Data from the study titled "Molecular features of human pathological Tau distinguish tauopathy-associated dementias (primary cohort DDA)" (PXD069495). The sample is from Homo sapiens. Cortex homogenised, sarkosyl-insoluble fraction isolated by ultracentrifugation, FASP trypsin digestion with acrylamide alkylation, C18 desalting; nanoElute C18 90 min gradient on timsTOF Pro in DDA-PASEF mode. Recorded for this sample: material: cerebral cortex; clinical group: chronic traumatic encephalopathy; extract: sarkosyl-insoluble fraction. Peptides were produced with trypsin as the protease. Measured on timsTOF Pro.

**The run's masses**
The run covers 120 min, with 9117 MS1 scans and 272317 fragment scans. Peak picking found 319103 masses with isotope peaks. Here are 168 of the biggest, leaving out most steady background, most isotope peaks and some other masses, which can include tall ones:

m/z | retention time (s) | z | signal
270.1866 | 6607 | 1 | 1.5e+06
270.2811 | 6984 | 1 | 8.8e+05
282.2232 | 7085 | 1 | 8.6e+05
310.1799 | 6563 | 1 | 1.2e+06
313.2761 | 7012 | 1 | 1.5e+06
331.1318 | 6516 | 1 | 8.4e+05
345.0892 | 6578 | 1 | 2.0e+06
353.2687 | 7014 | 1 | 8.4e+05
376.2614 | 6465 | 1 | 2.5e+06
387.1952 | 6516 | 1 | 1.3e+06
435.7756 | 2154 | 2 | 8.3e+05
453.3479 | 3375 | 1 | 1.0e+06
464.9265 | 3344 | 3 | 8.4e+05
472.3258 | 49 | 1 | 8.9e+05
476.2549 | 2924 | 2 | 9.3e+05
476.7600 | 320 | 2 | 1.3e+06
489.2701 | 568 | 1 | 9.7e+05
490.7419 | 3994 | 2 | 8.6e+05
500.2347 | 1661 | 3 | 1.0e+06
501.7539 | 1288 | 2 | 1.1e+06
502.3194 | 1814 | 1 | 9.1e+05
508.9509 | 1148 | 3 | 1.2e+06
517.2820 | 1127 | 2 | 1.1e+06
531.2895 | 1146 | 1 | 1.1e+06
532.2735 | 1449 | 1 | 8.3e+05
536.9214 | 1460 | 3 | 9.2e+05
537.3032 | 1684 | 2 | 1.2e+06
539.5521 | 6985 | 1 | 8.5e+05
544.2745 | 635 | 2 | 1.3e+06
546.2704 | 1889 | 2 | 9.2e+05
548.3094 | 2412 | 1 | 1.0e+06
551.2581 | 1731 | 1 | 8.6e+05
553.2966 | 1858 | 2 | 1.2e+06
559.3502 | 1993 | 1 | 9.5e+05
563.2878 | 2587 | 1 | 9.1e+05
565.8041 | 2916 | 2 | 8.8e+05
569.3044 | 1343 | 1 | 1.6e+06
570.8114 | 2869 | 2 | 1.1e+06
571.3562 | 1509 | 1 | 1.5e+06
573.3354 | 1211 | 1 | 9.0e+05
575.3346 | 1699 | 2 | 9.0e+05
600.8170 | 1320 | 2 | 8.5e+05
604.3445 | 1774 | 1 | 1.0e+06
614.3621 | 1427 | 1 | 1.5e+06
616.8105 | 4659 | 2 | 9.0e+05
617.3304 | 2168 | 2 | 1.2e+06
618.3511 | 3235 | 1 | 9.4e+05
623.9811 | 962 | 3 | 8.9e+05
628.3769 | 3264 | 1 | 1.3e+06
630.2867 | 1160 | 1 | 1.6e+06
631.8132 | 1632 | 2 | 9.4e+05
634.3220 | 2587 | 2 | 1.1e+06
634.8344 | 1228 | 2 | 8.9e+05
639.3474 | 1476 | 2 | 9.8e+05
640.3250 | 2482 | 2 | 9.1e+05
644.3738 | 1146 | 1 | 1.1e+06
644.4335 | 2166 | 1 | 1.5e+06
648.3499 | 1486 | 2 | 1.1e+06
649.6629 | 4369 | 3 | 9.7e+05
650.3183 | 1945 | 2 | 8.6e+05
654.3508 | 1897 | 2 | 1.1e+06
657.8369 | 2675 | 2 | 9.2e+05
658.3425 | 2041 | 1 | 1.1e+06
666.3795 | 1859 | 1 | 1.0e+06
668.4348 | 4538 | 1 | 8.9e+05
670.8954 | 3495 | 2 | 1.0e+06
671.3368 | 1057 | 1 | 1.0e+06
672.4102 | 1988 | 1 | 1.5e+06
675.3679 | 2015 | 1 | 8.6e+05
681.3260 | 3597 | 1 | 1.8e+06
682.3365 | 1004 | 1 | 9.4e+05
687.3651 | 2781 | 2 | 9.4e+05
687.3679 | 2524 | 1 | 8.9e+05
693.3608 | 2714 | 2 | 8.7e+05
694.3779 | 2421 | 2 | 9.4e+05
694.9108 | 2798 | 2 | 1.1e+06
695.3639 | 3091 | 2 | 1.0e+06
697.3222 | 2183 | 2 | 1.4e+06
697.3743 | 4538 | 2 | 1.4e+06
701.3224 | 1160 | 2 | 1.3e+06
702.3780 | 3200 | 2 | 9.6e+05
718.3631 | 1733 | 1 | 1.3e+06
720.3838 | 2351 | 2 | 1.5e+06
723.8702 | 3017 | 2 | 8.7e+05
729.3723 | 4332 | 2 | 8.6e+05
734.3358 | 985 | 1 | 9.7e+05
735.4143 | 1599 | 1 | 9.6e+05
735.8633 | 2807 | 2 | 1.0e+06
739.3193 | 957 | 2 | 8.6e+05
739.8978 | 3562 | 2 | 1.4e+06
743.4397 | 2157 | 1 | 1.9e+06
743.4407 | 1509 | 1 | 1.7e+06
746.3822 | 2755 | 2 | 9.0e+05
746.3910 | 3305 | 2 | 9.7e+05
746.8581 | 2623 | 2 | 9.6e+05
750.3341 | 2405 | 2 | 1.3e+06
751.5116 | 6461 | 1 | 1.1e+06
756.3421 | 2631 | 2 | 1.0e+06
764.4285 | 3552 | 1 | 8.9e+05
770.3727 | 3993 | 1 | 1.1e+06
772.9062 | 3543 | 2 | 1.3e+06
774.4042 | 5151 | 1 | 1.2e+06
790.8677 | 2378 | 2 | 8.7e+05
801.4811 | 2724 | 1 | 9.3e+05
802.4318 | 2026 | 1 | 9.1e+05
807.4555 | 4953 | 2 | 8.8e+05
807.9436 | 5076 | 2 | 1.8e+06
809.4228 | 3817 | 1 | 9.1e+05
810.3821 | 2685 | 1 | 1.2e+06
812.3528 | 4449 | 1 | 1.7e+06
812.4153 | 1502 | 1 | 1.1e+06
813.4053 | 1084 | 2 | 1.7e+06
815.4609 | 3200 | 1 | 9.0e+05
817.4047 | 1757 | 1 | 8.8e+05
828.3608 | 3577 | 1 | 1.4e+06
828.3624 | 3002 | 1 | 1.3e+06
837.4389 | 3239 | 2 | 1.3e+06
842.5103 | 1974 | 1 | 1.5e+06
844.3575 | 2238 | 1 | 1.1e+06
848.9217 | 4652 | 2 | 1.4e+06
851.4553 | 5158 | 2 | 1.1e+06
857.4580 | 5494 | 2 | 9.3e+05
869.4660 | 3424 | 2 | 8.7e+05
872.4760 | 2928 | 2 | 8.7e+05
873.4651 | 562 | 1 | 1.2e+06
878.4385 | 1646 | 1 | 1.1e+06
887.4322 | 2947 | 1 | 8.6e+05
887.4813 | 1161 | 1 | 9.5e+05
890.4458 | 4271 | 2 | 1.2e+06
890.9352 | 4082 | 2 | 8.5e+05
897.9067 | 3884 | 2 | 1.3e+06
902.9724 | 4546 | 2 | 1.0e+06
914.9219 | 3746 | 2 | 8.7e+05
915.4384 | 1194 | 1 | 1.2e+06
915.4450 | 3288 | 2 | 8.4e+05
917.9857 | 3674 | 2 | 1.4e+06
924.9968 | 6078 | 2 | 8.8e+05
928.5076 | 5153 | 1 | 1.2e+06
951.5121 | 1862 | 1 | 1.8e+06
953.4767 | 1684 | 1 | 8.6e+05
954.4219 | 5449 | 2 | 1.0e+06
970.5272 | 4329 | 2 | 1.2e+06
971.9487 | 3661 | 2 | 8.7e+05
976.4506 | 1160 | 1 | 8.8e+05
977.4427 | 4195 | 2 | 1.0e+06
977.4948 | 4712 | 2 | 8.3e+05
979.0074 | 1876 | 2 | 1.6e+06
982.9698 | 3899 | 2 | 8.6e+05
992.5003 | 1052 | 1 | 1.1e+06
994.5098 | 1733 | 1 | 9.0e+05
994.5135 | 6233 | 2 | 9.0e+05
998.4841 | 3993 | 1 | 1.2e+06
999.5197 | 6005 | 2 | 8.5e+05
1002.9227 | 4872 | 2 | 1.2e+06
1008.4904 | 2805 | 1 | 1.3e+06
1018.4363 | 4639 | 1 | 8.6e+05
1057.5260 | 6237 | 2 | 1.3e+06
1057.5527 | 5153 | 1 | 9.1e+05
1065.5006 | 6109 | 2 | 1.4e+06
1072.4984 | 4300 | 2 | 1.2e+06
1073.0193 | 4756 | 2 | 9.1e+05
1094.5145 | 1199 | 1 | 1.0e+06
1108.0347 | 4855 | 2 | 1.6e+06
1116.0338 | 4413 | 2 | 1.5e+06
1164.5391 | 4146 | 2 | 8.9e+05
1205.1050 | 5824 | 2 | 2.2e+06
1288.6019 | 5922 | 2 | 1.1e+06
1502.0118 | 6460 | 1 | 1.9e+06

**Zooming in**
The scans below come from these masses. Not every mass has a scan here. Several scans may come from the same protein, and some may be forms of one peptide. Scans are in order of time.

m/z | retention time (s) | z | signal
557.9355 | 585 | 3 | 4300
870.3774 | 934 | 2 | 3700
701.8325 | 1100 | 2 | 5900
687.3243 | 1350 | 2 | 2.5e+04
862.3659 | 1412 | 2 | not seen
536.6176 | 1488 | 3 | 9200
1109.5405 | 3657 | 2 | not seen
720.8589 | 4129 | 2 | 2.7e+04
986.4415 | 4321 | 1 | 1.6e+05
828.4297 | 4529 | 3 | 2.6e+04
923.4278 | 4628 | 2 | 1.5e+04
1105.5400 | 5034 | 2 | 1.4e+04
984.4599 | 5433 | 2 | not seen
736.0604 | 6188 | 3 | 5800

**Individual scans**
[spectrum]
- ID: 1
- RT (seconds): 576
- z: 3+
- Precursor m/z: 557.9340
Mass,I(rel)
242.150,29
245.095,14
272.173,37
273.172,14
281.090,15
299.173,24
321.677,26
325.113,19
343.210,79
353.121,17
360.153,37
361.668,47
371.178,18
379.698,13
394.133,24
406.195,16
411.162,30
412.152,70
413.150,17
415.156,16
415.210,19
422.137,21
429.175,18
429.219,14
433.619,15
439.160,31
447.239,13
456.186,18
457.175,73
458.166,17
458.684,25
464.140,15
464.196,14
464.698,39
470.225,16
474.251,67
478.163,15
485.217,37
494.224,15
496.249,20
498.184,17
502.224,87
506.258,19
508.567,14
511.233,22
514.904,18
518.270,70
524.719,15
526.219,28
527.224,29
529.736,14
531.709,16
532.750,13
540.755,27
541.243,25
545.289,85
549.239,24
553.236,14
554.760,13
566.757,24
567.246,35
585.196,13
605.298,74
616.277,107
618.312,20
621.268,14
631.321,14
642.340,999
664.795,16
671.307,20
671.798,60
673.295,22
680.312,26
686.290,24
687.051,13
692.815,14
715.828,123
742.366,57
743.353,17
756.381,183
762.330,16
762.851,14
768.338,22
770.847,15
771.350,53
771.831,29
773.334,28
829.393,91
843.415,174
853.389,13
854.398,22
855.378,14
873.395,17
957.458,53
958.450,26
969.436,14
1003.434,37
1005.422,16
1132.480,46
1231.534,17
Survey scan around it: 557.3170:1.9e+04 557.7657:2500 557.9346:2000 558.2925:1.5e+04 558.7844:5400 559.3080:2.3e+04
Labelled peaks:
  518.270 y(4)
  605.298 y(5) +S
  742.366 y(6) +H
  829.393 y(7) +S
  1003.434 y(8) +C[Propionamide]
  502.224 y(8)++
  1132.480 y(9) +E
  1231.534 y(10) +V
  616.277 y(10)++
  680.312 y(11)++ +Q
  715.828 y(12)++ +A
  242.150 b(2) +LQ
  843.415 b(7)
  406.195 y(7)-H2O++
  671.307 y(11)-H2O++
  671.798 y(11)-NH3++
  770.847 y(13)-H2O++
  771.350 y(13)-NH3++
  299.173 internal-AQV
Leading candidate: LQAQVEC[Propionamide]SHSSQQR (0.99)
From: Golgin subfamily A member 3 (GOLGA3, Q08378)
Probably co-isolated: SANSNPAMAPR, charge 2, m/z 558.27; its peaks: y(2) 272.173, y(3) 343.210, b(4) 360.153, y(4) 474.251, y(5) 545.289, y(6) 642.340, y(7) 756.381, y(9) 957.458

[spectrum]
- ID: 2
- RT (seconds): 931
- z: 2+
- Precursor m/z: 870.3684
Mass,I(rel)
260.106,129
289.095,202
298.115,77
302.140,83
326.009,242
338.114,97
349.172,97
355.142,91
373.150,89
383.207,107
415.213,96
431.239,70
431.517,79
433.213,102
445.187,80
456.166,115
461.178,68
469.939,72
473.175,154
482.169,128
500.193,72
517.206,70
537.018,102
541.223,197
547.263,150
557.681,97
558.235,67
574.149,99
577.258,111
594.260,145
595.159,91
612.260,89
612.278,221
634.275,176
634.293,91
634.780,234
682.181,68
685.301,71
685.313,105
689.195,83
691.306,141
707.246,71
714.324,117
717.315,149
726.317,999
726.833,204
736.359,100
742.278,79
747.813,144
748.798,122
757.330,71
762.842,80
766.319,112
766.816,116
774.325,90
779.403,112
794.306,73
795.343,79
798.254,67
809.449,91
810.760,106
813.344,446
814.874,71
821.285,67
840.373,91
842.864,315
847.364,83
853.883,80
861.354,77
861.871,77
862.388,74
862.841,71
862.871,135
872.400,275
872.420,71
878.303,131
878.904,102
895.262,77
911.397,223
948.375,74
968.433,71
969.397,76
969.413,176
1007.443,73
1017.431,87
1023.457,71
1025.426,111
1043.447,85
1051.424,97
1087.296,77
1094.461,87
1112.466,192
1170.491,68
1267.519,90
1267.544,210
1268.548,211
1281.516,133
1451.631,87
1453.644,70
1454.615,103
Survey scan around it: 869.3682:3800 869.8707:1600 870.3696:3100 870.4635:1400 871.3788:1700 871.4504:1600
Labelled peaks:
  349.172 y(3) +DSK
  1023.457 y(10)
  1170.491 y(11) +M[Oxidation]
  1267.544 y(12) +P
  634.275 y(12)++
  1451.631 y(14) +PS
  726.317 y(14)++
  813.344 y(15)++ +C[Propionamide]
  289.095 b(2) +NC[Propionamide]
  473.175 b(4) +PS
  717.315 y(14)-H2O++
  445.187 a(4)
  861.354 precursor-H2O++
  373.150 internal-PM[Oxidation]Q
  634.780 y(12)++ 13C
  1268.548 y(12) 13C
Leading candidate: NC[Propionamide]PSPM[Oxidation]QTGATTDDSK (0.90)
From: ELAV-like protein 4 (ELAVL4, P26378)

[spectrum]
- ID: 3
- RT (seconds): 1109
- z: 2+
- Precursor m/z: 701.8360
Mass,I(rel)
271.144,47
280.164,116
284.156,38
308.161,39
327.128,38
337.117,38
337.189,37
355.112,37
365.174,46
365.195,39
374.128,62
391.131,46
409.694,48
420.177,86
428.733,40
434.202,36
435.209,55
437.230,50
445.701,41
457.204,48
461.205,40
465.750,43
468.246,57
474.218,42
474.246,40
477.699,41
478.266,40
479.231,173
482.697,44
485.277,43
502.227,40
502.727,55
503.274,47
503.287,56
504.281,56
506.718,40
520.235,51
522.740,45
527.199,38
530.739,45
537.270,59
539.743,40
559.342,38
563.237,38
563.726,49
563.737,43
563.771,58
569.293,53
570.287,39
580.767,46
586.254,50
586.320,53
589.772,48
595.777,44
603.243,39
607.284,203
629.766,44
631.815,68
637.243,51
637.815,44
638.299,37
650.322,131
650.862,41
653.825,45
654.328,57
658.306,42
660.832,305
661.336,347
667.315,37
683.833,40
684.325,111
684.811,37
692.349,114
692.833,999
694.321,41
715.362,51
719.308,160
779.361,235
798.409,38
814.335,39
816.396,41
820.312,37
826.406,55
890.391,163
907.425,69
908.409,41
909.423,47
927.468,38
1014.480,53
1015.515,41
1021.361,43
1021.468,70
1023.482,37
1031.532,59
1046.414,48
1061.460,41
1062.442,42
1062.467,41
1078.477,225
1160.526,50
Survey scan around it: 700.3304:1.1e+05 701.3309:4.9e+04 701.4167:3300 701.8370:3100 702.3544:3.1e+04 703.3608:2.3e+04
Labelled peaks:
  503.287 y(4)
  650.322 y(5) +M[Oxidation]
  779.361 y(6) +E
  907.425 y(7) +Q
  1021.468 y(8) +N
  1078.477 y(9) +G
  539.743 y(9)++
  637.815 y(11)++ +PV
  485.277 y(4)-H2O
  586.320 y(5)-CH4SO
  715.362 y(6)-CH4SO
  890.391 y(7)-NH3
  445.701 y(7)-NH3++
  502.227 y(8)-H2O++
  502.727 y(8)-NH3++
  1061.460 y(9)-NH3
  530.739 y(9)-H2O++
  1160.526 y(10)-NH3
  580.767 y(10)-NH3++
  308.161 b(3)-NH3
  479.231 b(5)-NH3
  607.284 b(6)-NH3
  692.833 precursor-H2O++
  271.144 internal-VGN
  391.131 internal-M[Oxidation]EN
  1062.467 y(9)-NH3 13C
Leading candidate: QPVGNQEM[Oxidation]ENLK (0.99)
From: Golgin subfamily A member 3 (GOLGA3, Q08378)

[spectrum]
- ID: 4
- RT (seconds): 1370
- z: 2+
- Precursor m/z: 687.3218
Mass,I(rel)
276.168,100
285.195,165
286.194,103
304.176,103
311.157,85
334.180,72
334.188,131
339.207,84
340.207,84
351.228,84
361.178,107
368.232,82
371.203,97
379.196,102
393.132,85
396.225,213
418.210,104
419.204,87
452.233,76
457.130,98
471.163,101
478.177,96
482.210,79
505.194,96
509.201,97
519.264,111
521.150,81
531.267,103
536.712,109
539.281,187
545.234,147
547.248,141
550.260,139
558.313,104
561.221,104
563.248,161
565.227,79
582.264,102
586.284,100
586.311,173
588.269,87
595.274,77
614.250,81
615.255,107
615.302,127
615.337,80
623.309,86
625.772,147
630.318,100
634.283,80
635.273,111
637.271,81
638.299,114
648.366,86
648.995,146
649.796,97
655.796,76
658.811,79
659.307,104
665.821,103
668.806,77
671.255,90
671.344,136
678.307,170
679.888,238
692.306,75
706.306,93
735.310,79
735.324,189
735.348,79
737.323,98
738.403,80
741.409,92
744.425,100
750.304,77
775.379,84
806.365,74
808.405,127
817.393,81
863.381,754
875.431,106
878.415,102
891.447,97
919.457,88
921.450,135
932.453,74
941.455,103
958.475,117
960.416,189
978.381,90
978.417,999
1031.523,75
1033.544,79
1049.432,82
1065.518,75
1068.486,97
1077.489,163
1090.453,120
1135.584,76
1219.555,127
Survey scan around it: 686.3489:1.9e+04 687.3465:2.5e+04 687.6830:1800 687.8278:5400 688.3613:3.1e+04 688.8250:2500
Labelled peaks:
  418.210 y(4)
  634.283 y(6) +TD
  735.324 y(7) +T
  806.365 y(8) +A
  863.381 y(9) +G
  978.417 y(10) +D
  1219.555 y(12) +LQ
  658.811 y(13)++ +P
  396.225 b(4)
  960.416 y(10)-H2O
  545.234 y(11)-NH3++
  649.796 y(13)-H2O++
  379.196 b(4)-NH3
  550.260 b(6)-H2O
  368.232 a(4)
  678.307 precursor-H2O++
  659.307 y(13)++ 13C
Leading candidate: GPLQDGATTDAN[Deamidated]GR (0.85)
From: [F-actin]-monooxygenase MICAL3 (MICAL3, Q7RTP6)

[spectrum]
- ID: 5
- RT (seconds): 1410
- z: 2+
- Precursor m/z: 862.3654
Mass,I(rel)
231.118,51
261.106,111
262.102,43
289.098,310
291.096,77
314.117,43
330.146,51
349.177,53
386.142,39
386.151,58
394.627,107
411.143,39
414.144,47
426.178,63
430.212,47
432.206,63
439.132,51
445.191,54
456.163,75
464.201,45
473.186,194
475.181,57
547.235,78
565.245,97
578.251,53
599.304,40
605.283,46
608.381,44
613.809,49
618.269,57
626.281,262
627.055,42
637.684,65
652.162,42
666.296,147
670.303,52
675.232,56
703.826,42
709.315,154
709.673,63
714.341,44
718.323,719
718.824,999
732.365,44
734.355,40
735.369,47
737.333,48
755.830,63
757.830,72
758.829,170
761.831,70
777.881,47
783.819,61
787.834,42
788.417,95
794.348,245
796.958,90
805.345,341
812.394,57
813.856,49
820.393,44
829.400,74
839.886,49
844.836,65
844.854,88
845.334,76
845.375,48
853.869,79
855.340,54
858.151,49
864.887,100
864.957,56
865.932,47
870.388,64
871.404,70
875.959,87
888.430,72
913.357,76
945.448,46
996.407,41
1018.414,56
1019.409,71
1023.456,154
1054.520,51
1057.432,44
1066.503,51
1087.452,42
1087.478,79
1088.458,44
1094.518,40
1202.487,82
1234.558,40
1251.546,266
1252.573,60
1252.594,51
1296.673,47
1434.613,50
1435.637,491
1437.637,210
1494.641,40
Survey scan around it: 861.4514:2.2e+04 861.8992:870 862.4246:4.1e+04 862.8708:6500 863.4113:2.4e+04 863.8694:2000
Against scan 2, the neutral mass is about 16.01 Da lighter. Shared peaks include scan 2's b(2), b(4), y(3) and y(10). Moved by the same mass, divided by the ion's charge: that scan's y(12) to 1251.546, y(12)++ to 626.281, y(14) to 1435.637, y(14)++ to 718.323, y(15)++ to 805.345.
Labelled peaks:
  349.177 y(3) +DSK
  464.201 y(4) +D
  565.245 y(5) +T
  666.296 y(6) +T
  737.333 y(7) +A
  794.348 y(8) +G
  1023.456 y(10) +QT
  1251.546 y(12) +PM
  626.281 y(12)++
  1435.637 y(14) +PS
  718.323 y(14)++
  805.345 y(15)++ +C[Propionamide]
  289.098 b(2) +NC[Propionamide]
  386.151 b(3) +P
  473.186 b(4) +S
  547.235 y(5)-H2O
  709.315 y(14)-H2O++
  456.163 b(4)-NH3
  913.357 b(8)-NH3
  261.106 a(2)
  445.191 a(4)
  853.869 precursor-NH3++
  718.824 y(14)++ 13C
Leading candidate: NC[Propionamide]PSPMQTGATTDDSK (0.99)
From: ELAV-like protein 4 (ELAVL4, P26378)

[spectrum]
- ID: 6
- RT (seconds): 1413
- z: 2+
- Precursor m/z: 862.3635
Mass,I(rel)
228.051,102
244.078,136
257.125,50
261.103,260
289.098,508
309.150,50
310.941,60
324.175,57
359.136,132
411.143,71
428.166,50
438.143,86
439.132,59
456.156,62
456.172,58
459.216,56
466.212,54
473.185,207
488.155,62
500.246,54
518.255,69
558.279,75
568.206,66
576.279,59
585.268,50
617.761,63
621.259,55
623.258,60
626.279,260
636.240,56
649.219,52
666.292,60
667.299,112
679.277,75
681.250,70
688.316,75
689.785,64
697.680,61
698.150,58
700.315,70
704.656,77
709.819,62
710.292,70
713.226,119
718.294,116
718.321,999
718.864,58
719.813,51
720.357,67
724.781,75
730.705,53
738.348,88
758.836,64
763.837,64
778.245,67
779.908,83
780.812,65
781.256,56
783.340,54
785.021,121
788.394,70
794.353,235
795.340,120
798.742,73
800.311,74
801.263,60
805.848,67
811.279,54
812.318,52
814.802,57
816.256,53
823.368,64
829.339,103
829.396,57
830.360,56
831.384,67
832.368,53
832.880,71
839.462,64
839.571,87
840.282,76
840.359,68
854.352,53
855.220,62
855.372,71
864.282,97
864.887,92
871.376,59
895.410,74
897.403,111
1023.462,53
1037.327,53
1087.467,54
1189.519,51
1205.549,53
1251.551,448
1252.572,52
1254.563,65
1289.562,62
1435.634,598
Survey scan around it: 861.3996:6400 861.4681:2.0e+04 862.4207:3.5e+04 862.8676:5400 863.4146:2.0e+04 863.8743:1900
Same precursor as scan 5 and at about the same time. Shared peaks include that scan's b(4), y(6), y(8), y(10), y(12), y(12)++, y(14) and y(14)++.
Labelled peaks:
  666.292 y(6)
  794.353 y(8) +GA
  895.410 y(9) +T
  1023.462 y(10) +Q
  1251.551 y(12) +PM
  626.279 y(12)++
  1435.634 y(14) +PS
  718.321 y(14)++
  289.098 b(2) +NC[Propionamide]
  473.185 b(4) +PS
  829.339 b(7) +PMQ
  617.761 y(12)-NH3++
  709.819 y(14)-NH3++
  456.156 b(4)-NH3
  812.318 b(7)-NH3
  261.103 a(2)
  359.136 internal-C[Propionamide]PS
Leading candidate: NC[Propionamide]PSPMQTGATTDDSK (0.90)
From: ELAV-like protein 4 (ELAVL4, P26378)

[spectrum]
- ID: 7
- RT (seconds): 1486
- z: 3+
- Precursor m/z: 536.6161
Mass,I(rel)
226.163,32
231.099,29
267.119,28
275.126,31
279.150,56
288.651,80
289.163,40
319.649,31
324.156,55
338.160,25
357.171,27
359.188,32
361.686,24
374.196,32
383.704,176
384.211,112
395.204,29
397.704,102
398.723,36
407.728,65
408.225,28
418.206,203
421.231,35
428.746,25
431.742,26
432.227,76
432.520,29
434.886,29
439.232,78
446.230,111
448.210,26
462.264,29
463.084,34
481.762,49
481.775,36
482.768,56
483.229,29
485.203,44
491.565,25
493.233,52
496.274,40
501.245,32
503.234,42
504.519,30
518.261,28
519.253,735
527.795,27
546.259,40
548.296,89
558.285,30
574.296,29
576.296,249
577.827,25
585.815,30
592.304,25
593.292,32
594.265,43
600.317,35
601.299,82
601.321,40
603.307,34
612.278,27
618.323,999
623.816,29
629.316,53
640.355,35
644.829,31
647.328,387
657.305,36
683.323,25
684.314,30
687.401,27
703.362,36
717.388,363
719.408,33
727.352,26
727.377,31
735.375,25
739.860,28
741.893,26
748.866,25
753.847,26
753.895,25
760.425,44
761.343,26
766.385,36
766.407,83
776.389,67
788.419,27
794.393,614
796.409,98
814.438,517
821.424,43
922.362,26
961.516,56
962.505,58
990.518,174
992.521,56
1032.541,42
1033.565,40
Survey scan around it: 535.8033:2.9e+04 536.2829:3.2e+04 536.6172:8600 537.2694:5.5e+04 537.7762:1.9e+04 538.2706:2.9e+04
Labelled peaks:
  289.163 y(2) +NR
  418.206 y(3) +E
  519.253 y(4) +T
  618.323 y(5) +V
  717.388 y(6) +V
  814.438 y(7) +P
  407.728 y(7)++
  961.516 y(8) +F
  1032.541 y(9) +A
  703.362 y(12)++ +VHH
  753.895 y(13)++ +T
  439.232 b(4)
  576.296 b(5) +H
  288.651 b(5)++
  647.328 b(6) +A
  794.393 b(7) +F
  397.704 b(7)++
  446.230 b(8)++ +P
  990.518 b(9) +V
  501.245 y(4)-H2O
  600.317 y(5)-H2O
  601.299 y(5)-NH3
  398.723 y(7)-H2O++
  644.829 y(11)-H2O++
  558.285 b(5)-H2O
  629.316 b(6)-H2O
  776.389 b(7)-H2O
  548.296 a(5)
  766.407 a(7)
  231.099 internal-TE
  275.126 internal-HH
  374.196 internal-VHH
  493.233 internal-HHAF
Leading candidate: TTVHHAFPVVTENR (0.99)
From: H(+)/Cl(-) exchange transporter 6 (CLCN6, P51797)

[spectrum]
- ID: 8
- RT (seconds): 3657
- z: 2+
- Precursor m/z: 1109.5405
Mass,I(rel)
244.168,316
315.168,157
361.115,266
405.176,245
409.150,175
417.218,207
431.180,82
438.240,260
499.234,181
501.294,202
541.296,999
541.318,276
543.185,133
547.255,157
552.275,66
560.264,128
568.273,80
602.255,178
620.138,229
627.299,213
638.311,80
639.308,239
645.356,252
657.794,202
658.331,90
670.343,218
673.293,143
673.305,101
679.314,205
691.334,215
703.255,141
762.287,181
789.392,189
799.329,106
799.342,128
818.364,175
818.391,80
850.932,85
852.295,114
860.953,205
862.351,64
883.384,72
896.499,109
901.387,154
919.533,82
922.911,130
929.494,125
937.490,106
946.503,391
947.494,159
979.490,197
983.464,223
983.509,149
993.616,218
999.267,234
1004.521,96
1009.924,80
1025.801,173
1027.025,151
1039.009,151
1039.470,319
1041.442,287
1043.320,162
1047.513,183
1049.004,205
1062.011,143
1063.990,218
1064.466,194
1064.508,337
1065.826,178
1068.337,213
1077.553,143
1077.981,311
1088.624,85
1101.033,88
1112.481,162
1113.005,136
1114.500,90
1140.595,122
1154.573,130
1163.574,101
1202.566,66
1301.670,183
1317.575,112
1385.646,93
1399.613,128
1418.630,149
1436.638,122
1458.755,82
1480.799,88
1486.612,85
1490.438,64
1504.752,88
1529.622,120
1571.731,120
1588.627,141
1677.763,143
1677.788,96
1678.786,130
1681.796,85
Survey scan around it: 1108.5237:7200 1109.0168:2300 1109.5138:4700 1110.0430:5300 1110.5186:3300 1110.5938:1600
Labelled peaks:
  541.296 y(5)
  670.343 y(6) +E
  946.503 y(8) +LY
  1458.755 y(14)
  602.255 b(6)
  673.293 b(7) +A
  1385.646 b(15)
  1677.788 b(17) +YE
  799.342 b(9)-H2O
  1101.033 precursor-NH3++
  1678.786 b(17) 13C
Leading candidate: ELGC[Propionamide]GAASGTPSGILYEPPAEK (0.90)
From: CD5 antigen-like (CD5L, O43866)

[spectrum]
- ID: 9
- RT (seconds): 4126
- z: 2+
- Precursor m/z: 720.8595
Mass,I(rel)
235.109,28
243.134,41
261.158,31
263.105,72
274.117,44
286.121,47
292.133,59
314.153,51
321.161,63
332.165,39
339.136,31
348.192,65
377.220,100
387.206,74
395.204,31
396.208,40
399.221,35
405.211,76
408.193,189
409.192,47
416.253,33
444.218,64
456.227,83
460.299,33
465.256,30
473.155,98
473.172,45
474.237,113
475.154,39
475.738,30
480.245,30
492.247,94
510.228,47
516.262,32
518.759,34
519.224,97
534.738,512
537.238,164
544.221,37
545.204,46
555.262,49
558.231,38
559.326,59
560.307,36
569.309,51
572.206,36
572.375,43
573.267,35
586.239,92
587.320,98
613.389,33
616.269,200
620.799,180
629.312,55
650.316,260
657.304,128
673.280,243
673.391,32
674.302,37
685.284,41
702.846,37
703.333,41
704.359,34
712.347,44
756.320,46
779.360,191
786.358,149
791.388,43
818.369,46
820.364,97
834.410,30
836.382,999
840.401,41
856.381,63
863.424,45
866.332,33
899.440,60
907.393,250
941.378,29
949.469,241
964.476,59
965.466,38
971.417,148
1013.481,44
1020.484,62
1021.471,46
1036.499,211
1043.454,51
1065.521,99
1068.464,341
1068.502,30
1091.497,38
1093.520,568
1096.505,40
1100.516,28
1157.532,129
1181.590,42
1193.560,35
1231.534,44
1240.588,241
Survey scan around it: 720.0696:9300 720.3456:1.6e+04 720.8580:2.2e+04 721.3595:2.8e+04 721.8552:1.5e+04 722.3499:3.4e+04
Labelled peaks:
  321.161 y(2) +C[Propionamide]K
  408.193 y(3) +S
  537.238 y(4) +E
  650.316 y(5) +I
  779.360 y(6) +E
  836.382 y(7) +G
  949.469 y(8) +I
  1036.499 y(9) +S
  518.759 y(9)++
  1093.520 y(10) +G
  1240.588 y(11) +F
  620.799 y(11)++
  348.192 b(3) +SLF
  405.211 b(4) +G
  492.247 b(5) +S
  791.388 b(8) +IGE
  519.224 y(4)-H2O
  818.369 y(7)-H2O
  387.206 b(4)-H2O
  474.237 b(5)-H2O
  587.320 b(6)-H2O
  377.220 a(4)
  712.347 precursor-NH3++
  243.134 internal-EI
  261.158 internal-LF
Leading candidate: SLFGSIGEIESC[Propionamide]K (0.99)
From: ELAV-like protein 4 (ELAVL4, P26378) (or a close relative)

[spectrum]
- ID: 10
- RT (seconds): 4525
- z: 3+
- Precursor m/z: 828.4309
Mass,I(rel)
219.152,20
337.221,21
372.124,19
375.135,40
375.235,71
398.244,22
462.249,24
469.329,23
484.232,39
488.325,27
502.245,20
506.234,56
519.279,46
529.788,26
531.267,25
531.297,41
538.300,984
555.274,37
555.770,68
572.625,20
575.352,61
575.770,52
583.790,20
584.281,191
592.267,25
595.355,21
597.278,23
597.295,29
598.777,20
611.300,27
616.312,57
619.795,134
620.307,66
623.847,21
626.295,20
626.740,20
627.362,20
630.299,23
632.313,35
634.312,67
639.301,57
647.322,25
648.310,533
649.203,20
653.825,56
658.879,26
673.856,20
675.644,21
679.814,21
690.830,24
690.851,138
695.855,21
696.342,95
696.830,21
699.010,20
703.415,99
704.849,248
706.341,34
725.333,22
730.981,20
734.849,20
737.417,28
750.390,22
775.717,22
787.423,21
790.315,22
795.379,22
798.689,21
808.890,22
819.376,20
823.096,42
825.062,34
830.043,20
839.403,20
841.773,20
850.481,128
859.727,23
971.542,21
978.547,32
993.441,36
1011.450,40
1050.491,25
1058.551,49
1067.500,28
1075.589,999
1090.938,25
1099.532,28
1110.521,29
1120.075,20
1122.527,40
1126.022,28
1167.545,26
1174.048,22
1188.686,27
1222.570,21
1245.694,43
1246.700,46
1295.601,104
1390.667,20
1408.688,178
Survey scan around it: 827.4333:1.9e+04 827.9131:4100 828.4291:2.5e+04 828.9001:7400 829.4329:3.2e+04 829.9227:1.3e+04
Labelled peaks:
  375.235 y(3) +SLR
  488.325 y(4) +I
  575.352 y(5) +S
  703.415 y(6) +Q
  850.481 y(7) +F
  978.547 y(8) +Q
  1075.589 y(9) +P
  538.300 y(9)++
  1188.686 y(10) +L
  1245.694 y(11) +G
  658.879 y(12)++ +A
  1011.450 b(10)
  506.234 b(10)++
  1110.521 b(11) +V
  555.770 b(11)++
  1167.545 b(12) +G
  584.281 b(12)++
  619.795 b(13)++ +A
  1295.601 b(14) +G
  648.310 b(14)++
  1408.688 b(15) +L
  704.849 b(15)++
  1058.551 y(9)-NH3
  529.788 y(9)-NH3++
  993.441 b(10)-H2O
  639.301 b(14)-H2O++
  1390.667 b(15)-H2O
  695.855 b(15)-H2O++
  808.890 b(17)-NH3++
  1246.700 y(11) 13C
Leading candidate: EGPM[Oxidation]IHSGSVVGAGLPQFQSISLR (0.99)
From: H(+)/Cl(-) exchange transporter 6 (CLCN6, P51797)

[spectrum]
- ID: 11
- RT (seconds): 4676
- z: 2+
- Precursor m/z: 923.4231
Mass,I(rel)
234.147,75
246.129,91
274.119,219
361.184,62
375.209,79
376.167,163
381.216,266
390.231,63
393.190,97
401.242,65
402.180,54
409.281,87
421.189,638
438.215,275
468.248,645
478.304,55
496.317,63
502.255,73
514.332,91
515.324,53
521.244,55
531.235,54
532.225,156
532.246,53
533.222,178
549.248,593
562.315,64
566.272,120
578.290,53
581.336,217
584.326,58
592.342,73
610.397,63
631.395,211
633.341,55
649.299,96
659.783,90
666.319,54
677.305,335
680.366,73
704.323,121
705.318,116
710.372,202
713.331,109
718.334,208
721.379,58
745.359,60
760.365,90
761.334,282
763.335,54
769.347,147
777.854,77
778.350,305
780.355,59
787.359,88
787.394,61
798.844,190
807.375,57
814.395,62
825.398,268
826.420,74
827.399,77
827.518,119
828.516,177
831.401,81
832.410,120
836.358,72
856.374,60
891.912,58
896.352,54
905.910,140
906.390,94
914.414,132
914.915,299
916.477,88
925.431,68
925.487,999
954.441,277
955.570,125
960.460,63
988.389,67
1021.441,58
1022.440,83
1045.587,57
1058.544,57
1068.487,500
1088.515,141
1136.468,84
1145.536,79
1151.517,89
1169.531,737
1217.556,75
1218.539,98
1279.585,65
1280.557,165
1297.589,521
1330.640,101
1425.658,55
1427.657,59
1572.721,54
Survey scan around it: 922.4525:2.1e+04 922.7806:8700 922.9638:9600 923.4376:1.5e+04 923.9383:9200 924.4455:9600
Labelled peaks:
  361.184 y(3) +DAR
  633.341 y(6) +KSG
  780.355 y(7) +M[Oxidation]
  704.323 b(8)
  1427.657 b(14)
  763.335 y(7)-NH3
  705.318 b(14)-H2O++
  914.414 precursor-NH3++
  914.915 precursor-NH3++ 13C
Leading candidate: SASSKGEGFDVM[Oxidation]KSGDAR at M+1 (0.25); or MYSMEVQAQDGAGLM[Oxidation]AK (0.20)
From: Developmentally-regulated GTP-binding protein 2 (DRG2, P55039), if the peptide is right

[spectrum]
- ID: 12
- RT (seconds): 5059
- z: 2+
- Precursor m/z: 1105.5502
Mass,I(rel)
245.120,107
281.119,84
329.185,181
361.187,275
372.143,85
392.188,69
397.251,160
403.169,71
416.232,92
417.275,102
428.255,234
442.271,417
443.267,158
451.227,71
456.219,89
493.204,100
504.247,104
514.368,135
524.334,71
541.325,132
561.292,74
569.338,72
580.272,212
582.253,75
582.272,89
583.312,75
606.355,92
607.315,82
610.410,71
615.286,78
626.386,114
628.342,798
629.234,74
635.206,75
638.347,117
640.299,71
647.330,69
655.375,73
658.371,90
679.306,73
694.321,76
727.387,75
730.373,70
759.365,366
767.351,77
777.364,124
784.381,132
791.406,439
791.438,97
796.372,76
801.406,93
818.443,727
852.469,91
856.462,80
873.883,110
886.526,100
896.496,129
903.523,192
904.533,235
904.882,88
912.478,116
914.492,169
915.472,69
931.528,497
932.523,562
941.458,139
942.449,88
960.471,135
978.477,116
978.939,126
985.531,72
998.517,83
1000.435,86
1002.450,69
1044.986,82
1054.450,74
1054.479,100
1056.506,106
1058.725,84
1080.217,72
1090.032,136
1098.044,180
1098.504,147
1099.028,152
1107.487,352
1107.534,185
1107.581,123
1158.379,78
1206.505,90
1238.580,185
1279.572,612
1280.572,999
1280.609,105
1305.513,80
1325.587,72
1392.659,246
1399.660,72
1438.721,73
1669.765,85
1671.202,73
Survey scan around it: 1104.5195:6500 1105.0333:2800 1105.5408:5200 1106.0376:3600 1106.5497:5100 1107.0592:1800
Labelled peaks:
  451.227 y(3) +EFR
  580.272 y(4) +E
  1054.450 y(8)
  1279.572 y(10) +PQ
  640.299 y(10)++
  1392.659 y(11) +L
  1669.765 y(13) +NY
  941.458 y(15)++ +IV
  329.185 b(3) +TNL
  442.271 b(4) +I
  541.325 b(5) +V
  655.375 b(6) +N
  818.443 b(7) +Y
  931.528 b(8) +L
  638.347 b(6)-NH3
  801.406 b(7)-NH3
  914.492 b(8)-NH3
  932.523 b(8) 13C
Leading candidate: TNLIVNYLPQNMTQEEFR (0.99)
From: ELAV-like protein 4 (ELAVL4, P26378)

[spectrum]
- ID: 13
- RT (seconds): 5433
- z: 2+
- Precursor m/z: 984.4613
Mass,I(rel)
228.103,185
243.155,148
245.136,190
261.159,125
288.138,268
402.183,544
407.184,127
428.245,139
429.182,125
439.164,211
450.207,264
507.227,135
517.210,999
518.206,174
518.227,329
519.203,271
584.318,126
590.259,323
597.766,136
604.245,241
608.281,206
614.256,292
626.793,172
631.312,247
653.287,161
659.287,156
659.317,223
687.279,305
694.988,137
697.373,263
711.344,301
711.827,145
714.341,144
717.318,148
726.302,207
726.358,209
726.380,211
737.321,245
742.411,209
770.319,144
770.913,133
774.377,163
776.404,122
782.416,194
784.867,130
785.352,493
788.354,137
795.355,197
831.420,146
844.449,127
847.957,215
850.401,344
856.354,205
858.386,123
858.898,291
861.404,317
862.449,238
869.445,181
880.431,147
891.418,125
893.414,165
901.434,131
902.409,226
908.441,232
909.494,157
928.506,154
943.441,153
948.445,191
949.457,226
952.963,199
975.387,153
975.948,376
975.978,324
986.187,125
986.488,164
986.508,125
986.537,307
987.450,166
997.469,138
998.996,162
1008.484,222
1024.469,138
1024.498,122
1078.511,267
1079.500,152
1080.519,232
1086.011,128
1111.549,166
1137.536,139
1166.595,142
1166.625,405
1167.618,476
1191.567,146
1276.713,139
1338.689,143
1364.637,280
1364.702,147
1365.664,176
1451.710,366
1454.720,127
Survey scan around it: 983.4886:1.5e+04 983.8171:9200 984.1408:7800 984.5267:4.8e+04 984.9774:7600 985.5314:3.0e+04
Labelled peaks:
  261.159 y(2) +NK
  507.227 y(4) +MD
  608.281 y(5) +T
  737.321 y(6) +E
  850.401 y(7) +L
  949.457 y(8) +V
  1078.511 y(9) +E
  1451.710 y(12) +PYL
  726.358 y(12)++
  288.138 b(2) +C[Propionamide]I
  402.183 b(3) +N
  517.210 b(4) +D
  614.256 b(5) +P
  590.259 y(5)-H2O
  975.948 precursor-NH3++
Leading candidate: C[Propionamide]INDPYLEVLETMDNK (0.99)
From: H(+)/Cl(-) exchange transporter 6 (CLCN6, P51797)

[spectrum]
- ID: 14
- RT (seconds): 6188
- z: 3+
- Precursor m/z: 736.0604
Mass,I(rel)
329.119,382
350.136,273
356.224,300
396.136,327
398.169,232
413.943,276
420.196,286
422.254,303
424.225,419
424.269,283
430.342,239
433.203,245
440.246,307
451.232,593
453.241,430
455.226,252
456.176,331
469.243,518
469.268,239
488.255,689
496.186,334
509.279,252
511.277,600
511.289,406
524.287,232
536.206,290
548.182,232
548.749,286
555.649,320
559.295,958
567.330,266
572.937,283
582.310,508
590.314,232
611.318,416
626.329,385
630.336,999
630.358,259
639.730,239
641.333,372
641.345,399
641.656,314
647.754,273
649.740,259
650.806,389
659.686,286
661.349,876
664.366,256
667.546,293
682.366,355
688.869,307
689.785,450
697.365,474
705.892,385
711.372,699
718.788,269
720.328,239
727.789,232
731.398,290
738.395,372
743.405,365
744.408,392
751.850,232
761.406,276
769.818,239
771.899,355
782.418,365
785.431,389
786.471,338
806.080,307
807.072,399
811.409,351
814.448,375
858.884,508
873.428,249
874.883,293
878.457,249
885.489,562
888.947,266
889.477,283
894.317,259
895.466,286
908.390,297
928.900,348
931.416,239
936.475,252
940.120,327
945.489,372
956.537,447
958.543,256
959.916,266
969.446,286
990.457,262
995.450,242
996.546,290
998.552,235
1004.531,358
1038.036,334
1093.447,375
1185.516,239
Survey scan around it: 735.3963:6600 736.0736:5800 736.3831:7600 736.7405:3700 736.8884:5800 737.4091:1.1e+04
Labelled peaks:
  488.255 y(6)
  559.295 y(7) +A
  630.336 y(8) +A
  743.405 y(9) +L
  814.448 y(10) +A
  885.489 y(11) +A
  956.537 y(12) +A
  469.243 b(6)
  611.318 b(8) +AA
  895.466 b(12)
  451.232 b(6)-H2O
Leading candidate: ASAPAAAAAAAAAAAAAAAALAAAAGGGR (0.90)
From: PH domain leucine-rich repeat-containing protein phosphatase 1 (PHLPP1, O60346)

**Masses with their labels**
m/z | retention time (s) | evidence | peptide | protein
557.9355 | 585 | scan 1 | LQAQVEC[Propionamide]SHSSQQR | GOLGA3
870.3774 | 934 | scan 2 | NC[Propionamide]PSPM[Oxidation]QTGATTDDSK | ELAVL4
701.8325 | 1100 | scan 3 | QPVGNQEM[Oxidation]ENLK | GOLGA3
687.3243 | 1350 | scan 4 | GPLQDGATTDAN[Deamidated]GR | MICAL3
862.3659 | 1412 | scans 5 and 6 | NC[Propionamide]PSPMQTGATTDDSK | ELAVL4
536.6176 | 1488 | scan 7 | TTVHHAFPVVTENR | CLCN6
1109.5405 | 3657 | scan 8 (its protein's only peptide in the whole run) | ELGC[Propionamide]GAASGTPSGILYEPPAEK | CD5L (rests on one peptide)
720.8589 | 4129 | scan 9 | SLFGSIGEIESC[Propionamide]K | ELAVL4 (or a close relative)
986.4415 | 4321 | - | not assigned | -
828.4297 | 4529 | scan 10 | EGPM[Oxidation]IHSGSVVGAGLPQFQSISLR | CLCN6
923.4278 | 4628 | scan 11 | SASSKGEGFDVM[Oxidation]KSGDAR at M+1 (only a guess) | DRG2, if the peptide is right
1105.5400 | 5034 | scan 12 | TNLIVNYLPQNMTQEEFR | ELAVL4
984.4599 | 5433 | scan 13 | C[Propionamide]INDPYLEVLETMDNK | CLCN6
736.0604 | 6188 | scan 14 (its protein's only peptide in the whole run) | ASAPAAAAAAAAAAAAAAAALAAAAGGGR | PHLPP1 (rests on one peptide)

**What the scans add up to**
- Scans 1 and 3: 2 peptides of Golgin subfamily A member 3 (GOLGA3, Q08378). These scans cover residues 449-462 and 1279-1290 of its 1498 residues.
- Scans 2, 5, 6, 9 and 12: 3 peptides of ELAV-like protein 4 (ELAVL4, P26378). These scans cover residues 35-81 of its 385 residues. 1 of the peptides could also come from a close relative.
- Scans 7, 10 and 13: 3 peptides of H(+)/Cl(-) exchange transporter 6 (CLCN6, P51797). These scans cover residues 56-71, 200-223 and 627-640 of its 869 residues.